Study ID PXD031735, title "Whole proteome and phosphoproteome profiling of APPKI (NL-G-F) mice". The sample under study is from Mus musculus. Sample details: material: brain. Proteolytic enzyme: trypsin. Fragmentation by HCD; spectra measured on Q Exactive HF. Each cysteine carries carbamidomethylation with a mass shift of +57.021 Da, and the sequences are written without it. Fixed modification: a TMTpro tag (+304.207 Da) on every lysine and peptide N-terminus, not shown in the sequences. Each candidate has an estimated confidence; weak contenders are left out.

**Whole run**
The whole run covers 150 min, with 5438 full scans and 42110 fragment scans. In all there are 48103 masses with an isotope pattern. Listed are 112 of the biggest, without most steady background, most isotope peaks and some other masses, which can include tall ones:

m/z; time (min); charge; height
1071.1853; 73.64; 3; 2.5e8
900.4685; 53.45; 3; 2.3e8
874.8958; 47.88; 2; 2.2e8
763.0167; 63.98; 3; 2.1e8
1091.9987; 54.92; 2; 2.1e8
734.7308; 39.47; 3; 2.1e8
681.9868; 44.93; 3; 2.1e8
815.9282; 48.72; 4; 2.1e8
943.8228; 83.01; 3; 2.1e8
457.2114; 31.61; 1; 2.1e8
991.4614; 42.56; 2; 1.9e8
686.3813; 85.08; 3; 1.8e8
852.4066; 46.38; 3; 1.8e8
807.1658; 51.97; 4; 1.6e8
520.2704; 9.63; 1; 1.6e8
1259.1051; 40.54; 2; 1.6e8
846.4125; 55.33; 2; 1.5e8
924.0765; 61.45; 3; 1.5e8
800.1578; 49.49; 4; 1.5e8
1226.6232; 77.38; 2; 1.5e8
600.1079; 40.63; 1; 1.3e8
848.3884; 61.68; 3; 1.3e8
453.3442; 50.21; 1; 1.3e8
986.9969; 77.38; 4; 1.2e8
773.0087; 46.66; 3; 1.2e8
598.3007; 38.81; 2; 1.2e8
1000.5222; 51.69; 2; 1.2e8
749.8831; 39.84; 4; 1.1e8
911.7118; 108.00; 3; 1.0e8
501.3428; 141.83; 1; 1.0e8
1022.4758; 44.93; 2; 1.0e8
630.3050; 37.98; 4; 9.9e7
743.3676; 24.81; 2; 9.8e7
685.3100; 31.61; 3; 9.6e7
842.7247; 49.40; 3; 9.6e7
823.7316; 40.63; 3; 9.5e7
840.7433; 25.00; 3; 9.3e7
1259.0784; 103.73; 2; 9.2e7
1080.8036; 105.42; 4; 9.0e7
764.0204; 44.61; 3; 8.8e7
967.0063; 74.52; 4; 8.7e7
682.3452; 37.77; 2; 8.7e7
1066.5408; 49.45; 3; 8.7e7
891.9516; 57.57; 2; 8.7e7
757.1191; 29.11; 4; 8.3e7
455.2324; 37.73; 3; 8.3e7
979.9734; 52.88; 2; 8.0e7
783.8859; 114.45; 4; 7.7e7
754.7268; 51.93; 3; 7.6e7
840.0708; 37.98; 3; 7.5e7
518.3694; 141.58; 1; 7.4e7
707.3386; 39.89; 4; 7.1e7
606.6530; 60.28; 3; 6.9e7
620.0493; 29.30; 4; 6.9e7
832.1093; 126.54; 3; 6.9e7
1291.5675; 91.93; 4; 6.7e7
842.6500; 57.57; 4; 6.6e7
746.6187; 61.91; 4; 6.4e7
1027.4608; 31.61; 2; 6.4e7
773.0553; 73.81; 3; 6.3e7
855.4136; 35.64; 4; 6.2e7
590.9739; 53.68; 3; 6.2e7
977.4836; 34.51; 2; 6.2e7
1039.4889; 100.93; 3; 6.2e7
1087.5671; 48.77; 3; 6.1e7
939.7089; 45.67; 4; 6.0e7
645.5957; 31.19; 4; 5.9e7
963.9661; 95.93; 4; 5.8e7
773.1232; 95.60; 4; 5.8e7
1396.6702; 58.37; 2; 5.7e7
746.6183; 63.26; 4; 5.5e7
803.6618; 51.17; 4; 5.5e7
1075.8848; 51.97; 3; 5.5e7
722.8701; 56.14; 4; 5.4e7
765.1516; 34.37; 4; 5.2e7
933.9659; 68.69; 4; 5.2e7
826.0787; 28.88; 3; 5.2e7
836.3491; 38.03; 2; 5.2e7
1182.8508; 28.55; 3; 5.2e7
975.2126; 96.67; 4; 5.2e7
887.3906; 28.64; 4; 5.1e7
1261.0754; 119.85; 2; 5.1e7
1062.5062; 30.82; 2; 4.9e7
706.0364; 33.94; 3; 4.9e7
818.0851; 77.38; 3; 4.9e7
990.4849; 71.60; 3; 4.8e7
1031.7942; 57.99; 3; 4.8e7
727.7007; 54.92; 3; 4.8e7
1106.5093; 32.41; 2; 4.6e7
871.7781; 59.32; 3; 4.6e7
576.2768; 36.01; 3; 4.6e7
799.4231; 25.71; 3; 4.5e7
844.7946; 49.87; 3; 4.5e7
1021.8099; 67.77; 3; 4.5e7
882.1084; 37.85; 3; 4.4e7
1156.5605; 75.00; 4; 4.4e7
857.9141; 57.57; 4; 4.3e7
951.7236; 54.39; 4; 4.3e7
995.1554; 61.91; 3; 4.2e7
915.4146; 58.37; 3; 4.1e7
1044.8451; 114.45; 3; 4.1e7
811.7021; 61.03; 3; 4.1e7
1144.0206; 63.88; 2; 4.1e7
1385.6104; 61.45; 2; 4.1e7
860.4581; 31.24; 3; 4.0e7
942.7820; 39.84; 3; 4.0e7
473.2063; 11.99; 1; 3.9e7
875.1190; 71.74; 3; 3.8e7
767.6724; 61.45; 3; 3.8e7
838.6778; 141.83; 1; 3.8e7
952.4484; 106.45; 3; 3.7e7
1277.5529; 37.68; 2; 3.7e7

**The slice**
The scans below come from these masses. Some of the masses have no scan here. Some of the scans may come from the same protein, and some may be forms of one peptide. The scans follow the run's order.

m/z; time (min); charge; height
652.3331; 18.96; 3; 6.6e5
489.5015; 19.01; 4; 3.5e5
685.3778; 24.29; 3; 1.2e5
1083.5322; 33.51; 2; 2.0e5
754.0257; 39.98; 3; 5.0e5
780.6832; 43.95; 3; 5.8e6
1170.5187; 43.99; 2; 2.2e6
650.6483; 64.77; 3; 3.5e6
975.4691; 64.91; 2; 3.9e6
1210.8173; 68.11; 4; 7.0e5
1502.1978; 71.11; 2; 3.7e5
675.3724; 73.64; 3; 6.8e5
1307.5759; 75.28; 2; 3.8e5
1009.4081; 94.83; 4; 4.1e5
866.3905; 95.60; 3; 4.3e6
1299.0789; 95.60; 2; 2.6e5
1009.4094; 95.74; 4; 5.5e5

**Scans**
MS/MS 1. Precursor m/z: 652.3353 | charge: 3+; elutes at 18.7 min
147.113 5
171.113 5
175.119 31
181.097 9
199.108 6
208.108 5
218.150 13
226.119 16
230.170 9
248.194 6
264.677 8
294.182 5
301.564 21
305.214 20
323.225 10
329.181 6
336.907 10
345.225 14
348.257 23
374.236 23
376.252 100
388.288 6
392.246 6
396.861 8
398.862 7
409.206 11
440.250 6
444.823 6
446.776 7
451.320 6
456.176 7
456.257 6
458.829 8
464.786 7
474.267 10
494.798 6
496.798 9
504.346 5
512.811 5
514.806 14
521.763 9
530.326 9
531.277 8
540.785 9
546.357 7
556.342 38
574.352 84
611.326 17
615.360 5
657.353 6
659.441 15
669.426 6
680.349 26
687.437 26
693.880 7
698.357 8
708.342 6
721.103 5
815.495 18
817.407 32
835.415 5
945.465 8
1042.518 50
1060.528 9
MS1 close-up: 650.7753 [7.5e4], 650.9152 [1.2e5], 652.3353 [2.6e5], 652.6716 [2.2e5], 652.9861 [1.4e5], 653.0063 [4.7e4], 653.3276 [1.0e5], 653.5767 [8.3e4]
Leading candidate: APTIQPQHS[Phospho]HEAVR 99%
Protein: Protein FAM131B (Fam131b, Q3TY60)
Annotation: 171.113 = AV internal, 175.119 = y1, 181.097 = PT-H2O internal, 199.108 = PT internal, 226.119 = QP internal, 305.214 = cleaved tag, 345.225 = y3, 348.257 = a1, 376.252 = b1, 409.206 = y7-H3PO4²⁺, 440.250 = PTIQ internal, 456.257 = y4-H2O, 474.267 = y4, 521.763 = y9-H3PO4²⁺, 546.357 = a3, 556.342 = b3-H2O, 574.352 = b3, 611.326 = y5, 659.441 = a4, 669.426 = b4-H2O, 680.349 = y6-H3PO4, 687.437 = b4, 815.495 = b5, 817.407 = y7-H3PO4, 945.465 = y8-H3PO4, 1042.518 = y9-H3PO4

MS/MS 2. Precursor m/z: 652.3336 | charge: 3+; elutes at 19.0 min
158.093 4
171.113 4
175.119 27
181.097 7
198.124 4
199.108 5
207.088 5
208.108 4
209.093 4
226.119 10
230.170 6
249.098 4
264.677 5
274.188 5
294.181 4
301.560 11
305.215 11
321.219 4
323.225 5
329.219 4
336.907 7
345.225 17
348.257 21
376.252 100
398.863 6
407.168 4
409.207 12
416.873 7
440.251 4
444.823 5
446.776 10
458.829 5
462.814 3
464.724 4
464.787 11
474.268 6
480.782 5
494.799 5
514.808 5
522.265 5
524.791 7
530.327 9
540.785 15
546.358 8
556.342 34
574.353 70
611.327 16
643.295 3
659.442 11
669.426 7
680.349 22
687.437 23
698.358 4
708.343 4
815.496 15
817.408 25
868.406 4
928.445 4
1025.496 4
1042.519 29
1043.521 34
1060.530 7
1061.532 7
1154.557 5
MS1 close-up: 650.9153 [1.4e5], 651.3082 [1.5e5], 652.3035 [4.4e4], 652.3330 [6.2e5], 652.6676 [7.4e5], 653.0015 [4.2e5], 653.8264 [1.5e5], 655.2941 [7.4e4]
Same precursor as scan 1 and at about the same time. Recurring here: scan 1's b1, b3, b4, b5, y1, y3, y4 and y5.
Leading candidate: APTIQPQHS[Phospho]HEAVR 99%
Protein: Protein FAM131B (Fam131b, Q3TY60)
Annotation: 158.093 = y1-NH3, 171.113 = AV internal, 175.119 = y1, 181.097 = PT-H2O internal, 198.124 = QP-CO internal, 199.108 = PT internal, 226.119 = QP internal, 274.188 = y2, 305.215 = cleaved tag, 345.225 = y3, 348.257 = a1, 376.252 = b1, 409.207 = y7-H3PO4²⁺, 440.251 = PTIQ internal, 474.268 = y4, 546.358 = a3, 556.342 = b3-H2O, 574.353 = b3, 611.327 = y5, 659.442 = a4, 669.426 = b4-H2O, 680.349 = y6-H3PO4, 687.437 = b4, 815.496 = b5, 817.408 = y7-H3PO4, 1042.519 = y9-H3PO4, 1043.521 = y9-H3PO4 iso1

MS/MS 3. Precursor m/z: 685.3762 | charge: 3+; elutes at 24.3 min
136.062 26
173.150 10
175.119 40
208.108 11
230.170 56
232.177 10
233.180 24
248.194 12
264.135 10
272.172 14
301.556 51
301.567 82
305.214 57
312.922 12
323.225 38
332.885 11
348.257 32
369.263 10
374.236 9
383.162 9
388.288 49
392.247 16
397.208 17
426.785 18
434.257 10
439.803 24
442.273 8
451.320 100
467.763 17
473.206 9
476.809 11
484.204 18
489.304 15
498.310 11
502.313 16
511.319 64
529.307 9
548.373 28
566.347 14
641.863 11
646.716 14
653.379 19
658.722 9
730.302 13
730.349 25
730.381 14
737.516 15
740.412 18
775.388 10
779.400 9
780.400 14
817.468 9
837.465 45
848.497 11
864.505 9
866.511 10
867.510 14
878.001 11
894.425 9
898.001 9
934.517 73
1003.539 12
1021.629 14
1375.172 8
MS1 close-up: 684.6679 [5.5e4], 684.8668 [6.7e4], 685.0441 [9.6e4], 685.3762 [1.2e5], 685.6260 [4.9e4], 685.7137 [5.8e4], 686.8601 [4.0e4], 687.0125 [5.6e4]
Leading candidate: KNTS[Phospho]PPSSDK as its M+1 isotope 98%
Protein: Voltage-gated inwardly rectifying potassium channel KCNH7 (Kcnh7, Q9ER47)
Annotation: 305.214 = cleaved tag, 369.263 = b1²⁺, 451.320 = y1, 467.763 = y6²⁺, 476.809 = b3²⁺, 484.204 = PPSSD internal, 511.319 = b4-H3PO4²⁺, 566.347 = y2, 653.379 = y3, 737.516 = b1, 740.412 = y4, 837.465 = y5, 934.517 = y6, 1003.539 = y7-H3PO4, 1021.629 = b4-H3PO4

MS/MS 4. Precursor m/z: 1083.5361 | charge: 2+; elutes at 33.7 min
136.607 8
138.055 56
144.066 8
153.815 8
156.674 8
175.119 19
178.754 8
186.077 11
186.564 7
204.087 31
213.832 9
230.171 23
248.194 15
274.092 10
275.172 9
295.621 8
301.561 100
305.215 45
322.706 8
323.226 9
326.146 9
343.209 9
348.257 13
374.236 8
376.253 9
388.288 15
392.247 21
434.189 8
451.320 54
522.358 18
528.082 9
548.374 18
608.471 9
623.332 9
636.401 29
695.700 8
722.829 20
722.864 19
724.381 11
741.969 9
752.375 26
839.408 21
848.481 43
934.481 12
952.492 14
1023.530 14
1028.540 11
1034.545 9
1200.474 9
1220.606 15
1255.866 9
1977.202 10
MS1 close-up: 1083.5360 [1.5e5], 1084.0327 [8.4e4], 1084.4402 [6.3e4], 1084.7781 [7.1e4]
Leading candidate: SSSGESLAQS[Phospho]PDNAK 99%
Protein: Serine-rich coiled-coil domain-containing protein 2 (Ccser2, Q3UHI0)
Annotation: 305.215 = cleaved tag, 392.247 = b1, 451.320 = y1, 522.358 = y2, 623.332 = b4, 636.401 = y3, 724.381 = a5, 752.375 = b5, 839.408 = b6, 848.481 = y5, 934.481 = b7-H2O, 952.492 = b7, 1023.530 = b8, 1034.545 = prec-H3PO4²⁺, 1220.606 = b10-H3PO4

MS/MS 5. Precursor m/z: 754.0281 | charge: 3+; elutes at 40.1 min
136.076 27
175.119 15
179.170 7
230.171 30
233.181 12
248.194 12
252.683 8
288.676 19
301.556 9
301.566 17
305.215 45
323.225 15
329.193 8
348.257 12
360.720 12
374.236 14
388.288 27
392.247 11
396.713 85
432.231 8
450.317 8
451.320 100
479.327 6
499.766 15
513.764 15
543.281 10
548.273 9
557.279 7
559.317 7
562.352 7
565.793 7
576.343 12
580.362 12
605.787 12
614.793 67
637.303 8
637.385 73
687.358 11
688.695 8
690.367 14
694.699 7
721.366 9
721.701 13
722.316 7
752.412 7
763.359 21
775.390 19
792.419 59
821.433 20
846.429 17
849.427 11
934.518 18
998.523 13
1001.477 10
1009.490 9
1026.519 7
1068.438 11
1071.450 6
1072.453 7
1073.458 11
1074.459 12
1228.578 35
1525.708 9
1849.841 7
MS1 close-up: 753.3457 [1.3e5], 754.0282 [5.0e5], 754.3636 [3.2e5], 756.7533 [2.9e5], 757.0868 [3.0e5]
Leading candidate: RDTDAYSDLS[Phospho]DGEK 99%
Protein: Protein FAM131B (Fam131b, Q3TY60)
Annotation: 136.076 = immonium Y, 288.676 = b2²⁺, 305.215 = cleaved tag, 396.713 = b4²⁺, 432.231 = b5²⁺, 451.320 = y1, 513.764 = b6²⁺, 548.273 = b7-H2O²⁺, 557.279 = b7²⁺, 559.317 = b2-NH3, 562.352 = y2-H2O, 576.343 = b2, 580.362 = y2, 605.787 = b8-H2O²⁺, 614.793 = b8²⁺, 637.385 = y3, 721.366 = prec-H3PO4³⁺, 721.701 = prec-H3PO4³⁺ iso1, 752.412 = y4, 763.359 = b11-H3PO4²⁺, 775.390 = b4-NH3, 792.419 = b4, 821.433 = y5-H3PO4, 846.429 = b5-NH3, 934.518 = y6-H3PO4, 998.523 = a6, 1009.490 = b6-NH3, 1026.519 = b6, 1228.578 = b8, 1525.708 = b11-H3PO4

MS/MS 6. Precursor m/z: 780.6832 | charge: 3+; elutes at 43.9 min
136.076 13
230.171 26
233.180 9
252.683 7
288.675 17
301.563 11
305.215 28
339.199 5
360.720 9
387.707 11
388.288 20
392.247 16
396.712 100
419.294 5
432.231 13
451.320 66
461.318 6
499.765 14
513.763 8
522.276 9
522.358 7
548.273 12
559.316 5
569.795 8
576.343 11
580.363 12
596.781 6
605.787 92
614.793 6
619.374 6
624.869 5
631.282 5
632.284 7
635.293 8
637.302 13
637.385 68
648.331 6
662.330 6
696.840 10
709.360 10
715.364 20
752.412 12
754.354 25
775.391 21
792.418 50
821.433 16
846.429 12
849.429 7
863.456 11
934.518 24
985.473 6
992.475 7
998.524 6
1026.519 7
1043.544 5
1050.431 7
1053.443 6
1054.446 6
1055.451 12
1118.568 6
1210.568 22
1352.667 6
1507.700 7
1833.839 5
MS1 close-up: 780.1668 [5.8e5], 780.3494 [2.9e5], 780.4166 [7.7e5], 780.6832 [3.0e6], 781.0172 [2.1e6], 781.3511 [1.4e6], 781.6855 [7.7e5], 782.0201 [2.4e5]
Against scan 5, this peptide measures about 79.97 Da heavier. The peaks in common include scan 5's b4²⁺, b5²⁺, b6, b6²⁺, y1, y2, y3 and y4.
Leading candidate: RDTDAYS[Phospho]DLS[Phospho]DGEK 99%
Protein: Protein FAM131B (Fam131b, Q3TY60)
Annotation: 136.076 = immonium Y, 288.675 = b2²⁺, 305.215 = cleaved tag, 339.199 = b3²⁺, 387.707 = b4-H2O²⁺, 396.712 = b4²⁺, 432.231 = b5²⁺, 451.320 = y1, 461.318 = b1, 513.763 = b6²⁺, 548.273 = b7-H3PO4²⁺, 559.316 = b2-NH3, 576.343 = b2, 580.363 = y2, 605.787 = b8-H3PO4²⁺, 619.374 = y3-H2O, 637.385 = y3, 662.330 = b9-H3PO4²⁺, 752.412 = y4, 775.391 = b4-NH3, 792.418 = b4, 821.433 = y5-H3PO4, 846.429 = b5-NH3, 863.456 = b5, 934.518 = y6-H3PO4, 998.524 = a6, 1026.519 = b6, 1210.568 = b8-H3PO4

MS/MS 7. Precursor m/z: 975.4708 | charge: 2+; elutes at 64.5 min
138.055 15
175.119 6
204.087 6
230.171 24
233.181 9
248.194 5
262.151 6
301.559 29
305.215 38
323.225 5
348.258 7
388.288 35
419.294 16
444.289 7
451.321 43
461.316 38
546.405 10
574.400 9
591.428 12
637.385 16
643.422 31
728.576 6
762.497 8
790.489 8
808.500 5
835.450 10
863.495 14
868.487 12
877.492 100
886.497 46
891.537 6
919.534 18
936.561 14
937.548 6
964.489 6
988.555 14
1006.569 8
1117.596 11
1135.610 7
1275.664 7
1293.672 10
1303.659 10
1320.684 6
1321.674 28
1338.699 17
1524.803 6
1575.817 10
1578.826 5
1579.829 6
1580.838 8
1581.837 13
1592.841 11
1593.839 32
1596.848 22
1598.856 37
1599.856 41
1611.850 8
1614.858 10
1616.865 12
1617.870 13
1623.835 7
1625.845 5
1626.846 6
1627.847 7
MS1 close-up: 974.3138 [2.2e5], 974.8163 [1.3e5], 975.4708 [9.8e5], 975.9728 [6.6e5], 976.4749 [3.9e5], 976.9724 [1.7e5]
Leading candidate: RLS[Phospho]FES[Phospho]EGEK 99%
Protein: Voltage-gated inwardly rectifying potassium channel KCNH7 (Kcnh7, Q9ER47)
Annotation: 305.215 = cleaved tag, 451.321 = y1, 461.316 = b1, 546.405 = a2, 574.400 = b2, 637.385 = y3, 643.422 = b3-H3PO4, 790.489 = b4-H3PO4, 835.450 = y5-H3PO4, 919.534 = b5-H3PO4, 964.489 = y6-H3PO4

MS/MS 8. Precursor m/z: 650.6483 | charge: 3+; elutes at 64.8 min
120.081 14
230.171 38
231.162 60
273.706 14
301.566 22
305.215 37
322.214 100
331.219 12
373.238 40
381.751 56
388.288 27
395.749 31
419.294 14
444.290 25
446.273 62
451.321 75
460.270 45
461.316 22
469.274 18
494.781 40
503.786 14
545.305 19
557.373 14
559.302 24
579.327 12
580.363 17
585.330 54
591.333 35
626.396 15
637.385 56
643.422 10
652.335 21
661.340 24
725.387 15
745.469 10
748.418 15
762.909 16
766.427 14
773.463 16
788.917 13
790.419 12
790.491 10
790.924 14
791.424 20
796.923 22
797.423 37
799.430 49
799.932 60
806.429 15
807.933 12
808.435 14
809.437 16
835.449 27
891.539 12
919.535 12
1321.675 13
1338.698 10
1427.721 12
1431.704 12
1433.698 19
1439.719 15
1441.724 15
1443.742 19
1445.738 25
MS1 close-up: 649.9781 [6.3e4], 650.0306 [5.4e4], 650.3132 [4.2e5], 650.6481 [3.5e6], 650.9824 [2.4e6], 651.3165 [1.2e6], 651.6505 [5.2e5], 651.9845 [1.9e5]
The same neutral mass as scan 7, at another charge and at about the same time. The peaks in common include that scan's b1, y1 and y3.
Leading candidate: RLS[Phospho]FES[Phospho]EGEK 99%
Protein: Voltage-gated inwardly rectifying potassium channel KCNH7 (Kcnh7, Q9ER47)
Annotation: 120.081 = immonium F, 231.162 = b1²⁺, 305.215 = cleaved tag, 322.214 = b3-H3PO4²⁺, 395.749 = b4-H3PO4²⁺, 451.321 = y1, 460.270 = b5-H3PO4²⁺, 461.316 = b1, 557.373 = b2-NH3, 580.363 = y2, 637.385 = y3, 643.422 = b3-H3PO4, 748.418 = y4-H2O, 766.427 = y4, 790.491 = b4-H3PO4, 835.449 = y5-H3PO4, 919.535 = b5-H3PO4

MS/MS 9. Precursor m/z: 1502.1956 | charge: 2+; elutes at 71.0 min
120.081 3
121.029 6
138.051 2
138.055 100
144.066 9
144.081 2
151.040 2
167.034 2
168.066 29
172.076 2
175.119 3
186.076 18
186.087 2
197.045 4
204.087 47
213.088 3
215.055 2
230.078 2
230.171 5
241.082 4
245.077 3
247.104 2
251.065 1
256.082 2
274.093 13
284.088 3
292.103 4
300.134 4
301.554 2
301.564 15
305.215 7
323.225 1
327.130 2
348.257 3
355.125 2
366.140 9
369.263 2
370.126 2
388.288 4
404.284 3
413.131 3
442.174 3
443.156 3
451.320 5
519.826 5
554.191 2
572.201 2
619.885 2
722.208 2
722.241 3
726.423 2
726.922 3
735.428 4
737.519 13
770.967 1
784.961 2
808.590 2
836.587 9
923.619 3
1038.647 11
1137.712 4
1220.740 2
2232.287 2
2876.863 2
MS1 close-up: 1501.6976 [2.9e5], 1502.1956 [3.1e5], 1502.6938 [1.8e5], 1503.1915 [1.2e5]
Leading candidate: KVSDVTSSGVQS[Phospho]FDEEEGDANN as its M+1 isotope 90%
Protein: Protein FAM131B (Fam131b, Q3TY60)
Annotation: 120.081 = immonium F, 230.078 = y2-NH3, 247.104 = y2, 305.215 = cleaved tag, 737.519 = b1, 808.590 = a2, 836.587 = b2, 923.619 = b3, 1038.647 = b4, 1137.712 = b5

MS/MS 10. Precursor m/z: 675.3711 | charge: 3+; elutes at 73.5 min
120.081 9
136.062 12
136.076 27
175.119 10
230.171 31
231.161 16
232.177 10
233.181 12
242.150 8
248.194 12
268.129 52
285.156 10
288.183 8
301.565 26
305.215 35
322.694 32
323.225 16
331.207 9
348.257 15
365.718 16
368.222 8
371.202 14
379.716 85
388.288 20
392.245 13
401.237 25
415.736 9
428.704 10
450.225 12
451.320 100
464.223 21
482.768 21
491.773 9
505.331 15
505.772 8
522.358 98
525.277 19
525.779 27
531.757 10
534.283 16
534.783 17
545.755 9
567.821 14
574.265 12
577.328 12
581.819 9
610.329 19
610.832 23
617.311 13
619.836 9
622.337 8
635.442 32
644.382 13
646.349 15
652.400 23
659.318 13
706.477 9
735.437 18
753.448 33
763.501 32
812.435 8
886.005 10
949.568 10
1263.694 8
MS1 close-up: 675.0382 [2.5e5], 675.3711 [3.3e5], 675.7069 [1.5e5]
Leading candidate: RNS[Phospho]NAYGIGALAK as its M+1 isotope 95%
Protein: Protein FAM131B (Fam131b, Q3TY60)
Annotation: 136.076 = immonium Y, 231.161 = b1²⁺, 242.150 = IGA internal, 288.183 = b2²⁺, 305.215 = cleaved tag, 322.694 = b3-H3PO4²⁺, 379.716 = b4-H3PO4²⁺, 428.704 = b4²⁺, 451.320 = y1, 464.223 = b5²⁺, 505.331 = y2-NH3, 522.358 = y2, 525.277 = b7-H3PO4²⁺, 525.779 = b7-H3PO4²⁺ iso1, 545.755 = b6²⁺, 574.265 = b7²⁺, 581.819 = b8-H3PO4²⁺, 610.329 = b9-H3PO4²⁺, 610.832 = b9-H3PO4²⁺ iso1, 635.442 = y3, 644.382 = b3-H3PO4, 659.318 = b9²⁺, 706.477 = y4, 763.501 = y5

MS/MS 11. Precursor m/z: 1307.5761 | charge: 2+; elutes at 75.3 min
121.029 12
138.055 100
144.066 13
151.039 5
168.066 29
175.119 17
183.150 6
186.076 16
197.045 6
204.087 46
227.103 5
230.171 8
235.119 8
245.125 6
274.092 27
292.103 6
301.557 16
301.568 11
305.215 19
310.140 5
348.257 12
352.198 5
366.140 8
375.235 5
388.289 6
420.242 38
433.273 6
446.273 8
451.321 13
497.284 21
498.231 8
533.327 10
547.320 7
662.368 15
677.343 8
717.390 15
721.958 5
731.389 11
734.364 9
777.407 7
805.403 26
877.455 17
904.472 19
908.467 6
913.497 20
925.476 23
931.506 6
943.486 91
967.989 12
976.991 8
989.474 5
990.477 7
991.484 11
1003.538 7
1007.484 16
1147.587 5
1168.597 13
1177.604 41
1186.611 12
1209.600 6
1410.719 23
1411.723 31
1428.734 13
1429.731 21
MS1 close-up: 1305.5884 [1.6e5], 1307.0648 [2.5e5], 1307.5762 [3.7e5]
Leading candidate: DLESLS[Phospho]PREDPEM[Oxidation]S[Phospho]TALSR as its M+1 isotope 45%; alternatively DLES[Phospho]LSPREDPEM[Oxidation]S[Phospho]TALSR as its M+1 isotope 35%
The site of the modification is ambiguous.
Protein: Protein FAM131B (Fam131b, Q3TY60), if the peptide is right
Annotation (first sequence): 175.119 = y1, 245.125 = y2-NH3, 305.215 = cleaved tag, 375.235 = y3, 420.242 = b1, 446.273 = y4, 533.327 = b2, 547.320 = y5, 662.368 = b3, 731.389 = b4-H2O, 931.506 = b6-H3PO4, 989.474 = y9-H3PO4, 990.477 = y9-H3PO4 iso1, 1428.734 = b10-H3PO4, 1429.731 = b10-H3PO4 iso1

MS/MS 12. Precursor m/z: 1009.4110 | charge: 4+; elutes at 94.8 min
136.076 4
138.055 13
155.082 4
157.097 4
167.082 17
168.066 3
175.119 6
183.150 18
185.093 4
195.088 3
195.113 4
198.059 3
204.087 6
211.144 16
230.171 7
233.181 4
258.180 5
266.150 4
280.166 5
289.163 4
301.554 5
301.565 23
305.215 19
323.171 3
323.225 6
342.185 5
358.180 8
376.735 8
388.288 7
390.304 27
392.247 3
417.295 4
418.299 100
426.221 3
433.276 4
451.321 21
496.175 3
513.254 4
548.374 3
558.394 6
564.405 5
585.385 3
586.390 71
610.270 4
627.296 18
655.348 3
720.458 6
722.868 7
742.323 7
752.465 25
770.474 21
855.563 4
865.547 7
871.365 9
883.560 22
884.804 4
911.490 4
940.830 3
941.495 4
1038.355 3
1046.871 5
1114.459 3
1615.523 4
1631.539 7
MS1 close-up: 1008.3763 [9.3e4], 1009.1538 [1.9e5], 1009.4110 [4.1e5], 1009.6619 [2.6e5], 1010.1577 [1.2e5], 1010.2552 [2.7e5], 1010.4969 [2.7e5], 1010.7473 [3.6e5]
Leading candidate: PAPSLPLM[Oxidation]MEGNGNGHEHCS[Phospho]DCENEEDNSHNR 45%; alternatively PAPSLPLMM[Oxidation]EGNGNGHEHCS[Phospho]DCENEEDNSHNR 35%; alternatively PAPS[Phospho]LPLM[Oxidation]MEGNGNGHEHCSDCENEEDNSHNR 5%
The site of the modification is ambiguous.
Protein: Glycylpeptide N-tetradecanoyltransferase 1 (Nmt1, O70310)
Annotation (first sequence): 175.119 = y1, 289.163 = y2, 305.215 = cleaved tag, 426.221 = y3, 513.254 = y4, 610.270 = y5-NH3, 627.296 = y5, 742.323 = y6, 752.465 = b5-H2O, 770.474 = b5, 871.365 = y7, 1114.459 = y9

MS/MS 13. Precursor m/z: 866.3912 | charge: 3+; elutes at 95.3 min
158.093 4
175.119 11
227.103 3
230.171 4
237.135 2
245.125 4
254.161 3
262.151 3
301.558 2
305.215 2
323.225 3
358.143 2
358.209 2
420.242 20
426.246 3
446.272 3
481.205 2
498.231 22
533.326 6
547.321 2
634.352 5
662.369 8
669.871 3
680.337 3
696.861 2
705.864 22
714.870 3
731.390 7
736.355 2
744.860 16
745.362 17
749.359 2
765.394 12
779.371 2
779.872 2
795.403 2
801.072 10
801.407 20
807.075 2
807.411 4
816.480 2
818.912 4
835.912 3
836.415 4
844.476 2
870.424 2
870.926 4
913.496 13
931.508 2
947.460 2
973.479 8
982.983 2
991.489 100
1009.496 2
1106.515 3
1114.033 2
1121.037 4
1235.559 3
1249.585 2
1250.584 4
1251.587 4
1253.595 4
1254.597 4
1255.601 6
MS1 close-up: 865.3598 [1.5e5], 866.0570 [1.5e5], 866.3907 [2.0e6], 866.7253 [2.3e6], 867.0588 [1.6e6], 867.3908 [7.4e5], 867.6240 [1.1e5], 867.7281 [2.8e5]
Leading candidate: DLES[Phospho]LS[Phospho]PREDPEMSTALSR 99%
Protein: Protein FAM131B (Fam131b, Q3TY60)
Annotation: 158.093 = y1-NH3, 175.119 = y1, 227.103 = PE internal, 245.125 = y2-NH3, 254.161 = PR internal, 262.151 = y2, 305.215 = cleaved tag, 358.143 = PEM internal, 358.209 = y3-NH3, 420.242 = b1, 446.272 = y4, 498.231 = PRED internal, 533.326 = b2, 547.321 = y5, 634.352 = y6, 662.369 = b3, 731.390 = b4-H3PO4, 744.860 = y13²⁺, 745.362 = y13²⁺ iso1, 765.394 = y7, 779.371 = y14-H3PO4²⁺, 779.872 = y14-H3PO4²⁺ iso1, 835.912 = y15-H3PO4²⁺, 836.415 = y15-H3PO4²⁺ iso1, 844.476 = b5-H3PO4, 973.479 = y9-H2O, 991.489 = y9, 1106.515 = y10, 1235.559 = y11

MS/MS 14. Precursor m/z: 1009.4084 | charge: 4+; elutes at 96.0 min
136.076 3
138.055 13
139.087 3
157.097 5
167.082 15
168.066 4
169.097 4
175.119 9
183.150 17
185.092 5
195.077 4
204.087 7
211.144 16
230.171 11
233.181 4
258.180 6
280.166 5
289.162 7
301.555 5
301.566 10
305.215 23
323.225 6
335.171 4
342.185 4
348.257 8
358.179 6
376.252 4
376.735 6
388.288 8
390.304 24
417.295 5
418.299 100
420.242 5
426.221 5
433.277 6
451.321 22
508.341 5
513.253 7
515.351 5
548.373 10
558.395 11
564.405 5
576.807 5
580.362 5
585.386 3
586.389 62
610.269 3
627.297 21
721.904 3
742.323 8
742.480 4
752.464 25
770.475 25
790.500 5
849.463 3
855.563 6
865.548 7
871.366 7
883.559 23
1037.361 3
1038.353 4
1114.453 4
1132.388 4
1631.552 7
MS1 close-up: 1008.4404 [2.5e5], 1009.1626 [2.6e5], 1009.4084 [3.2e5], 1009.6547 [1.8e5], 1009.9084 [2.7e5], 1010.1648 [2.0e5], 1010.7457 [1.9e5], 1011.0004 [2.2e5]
Leading candidate: PAPSLPLM[Oxidation]MEGNGNGHEHCS[Phospho]DCENEEDNSHNR 45%; alternatively PAPSLPLMM[Oxidation]EGNGNGHEHCS[Phospho]DCENEEDNSHNR 35%; alternatively PAPS[Phospho]LPLM[Oxidation]MEGNGNGHEHCSDCENEEDNSHNR 10%
The site of the modification is ambiguous.
Protein: Glycylpeptide N-tetradecanoyltransferase 1 (Nmt1, O70310)
Annotation (first sequence): 175.119 = y1, 289.162 = y2, 305.215 = cleaved tag, 426.221 = y3, 513.253 = y4, 610.269 = y5-NH3, 627.297 = y5, 742.323 = y6, 742.480 = a5, 752.464 = b5-H2O, 770.475 = b5, 871.366 = y7, 1114.453 = y9

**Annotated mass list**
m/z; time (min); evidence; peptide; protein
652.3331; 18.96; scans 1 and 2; APTIQPQHS[Phospho]HEAVR; Fam131b
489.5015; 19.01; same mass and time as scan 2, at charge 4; APTIQPQHS[Phospho]HEAVR; Fam131b
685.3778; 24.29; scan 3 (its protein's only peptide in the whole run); KNTS[Phospho]PPSSDK as its M+1 isotope; Kcnh7 (rests on one peptide)
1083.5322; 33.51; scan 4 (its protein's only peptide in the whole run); SSSGESLAQS[Phospho]PDNAK; Ccser2 (rests on one peptide)
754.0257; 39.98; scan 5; RDTDAYSDLS[Phospho]DGEK; Fam131b
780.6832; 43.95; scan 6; RDTDAYS[Phospho]DLS[Phospho]DGEK; Fam131b
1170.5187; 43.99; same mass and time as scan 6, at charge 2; RDTDAYS[Phospho]DLS[Phospho]DGEK; Fam131b
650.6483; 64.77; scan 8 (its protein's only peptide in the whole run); RLS[Phospho]FES[Phospho]EGEK; Kcnh7 (rests on one peptide)
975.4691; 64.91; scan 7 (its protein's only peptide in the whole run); RLS[Phospho]FES[Phospho]EGEK; Kcnh7 (rests on one peptide)
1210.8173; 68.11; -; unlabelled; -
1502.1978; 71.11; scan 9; KVSDVTSSGVQS[Phospho]FDEEEGDANN as its M+1 isotope; Fam131b
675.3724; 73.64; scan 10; RNS[Phospho]NAYGIGALAK as its M+1 isotope; Fam131b
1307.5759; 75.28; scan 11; DLESLS[Phospho]PREDPEM[Oxidation]S[Phospho]TALSR as its M+1 isotope (only a guess); Fam131b, if the peptide is right
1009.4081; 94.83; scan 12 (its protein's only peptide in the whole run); PAPSLPLM[Oxidation]MEGNGNGHEHCS[Phospho]DCENEEDNSHNR (site uncertain); Nmt1 (rests on one peptide)
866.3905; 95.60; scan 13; DLES[Phospho]LS[Phospho]PREDPEMSTALSR; Fam131b
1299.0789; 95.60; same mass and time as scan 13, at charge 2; DLES[Phospho]LS[Phospho]PREDPEMSTALSR; Fam131b
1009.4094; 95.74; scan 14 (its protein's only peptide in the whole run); PAPSLPLM[Oxidation]MEGNGNGHEHCS[Phospho]DCENEEDNSHNR (site uncertain); Nmt1 (rests on one peptide)

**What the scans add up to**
- Scans 1, 2, 5, 6, 9, 10 and 13: 5 peptides of Protein FAM131B (Fam131b, Q3TY60). These scans cover residues 45-57, 94-121 and 292-332 of its 332 residues. Scan 11 may belong here too.
- Scans 3, 7 and 8: 2 peptides of Voltage-gated inwardly rectifying potassium channel KCNH7 (Kcnh7, Q9ER47). These scans cover residues 347-356 and 889-898 of its 1195 residues.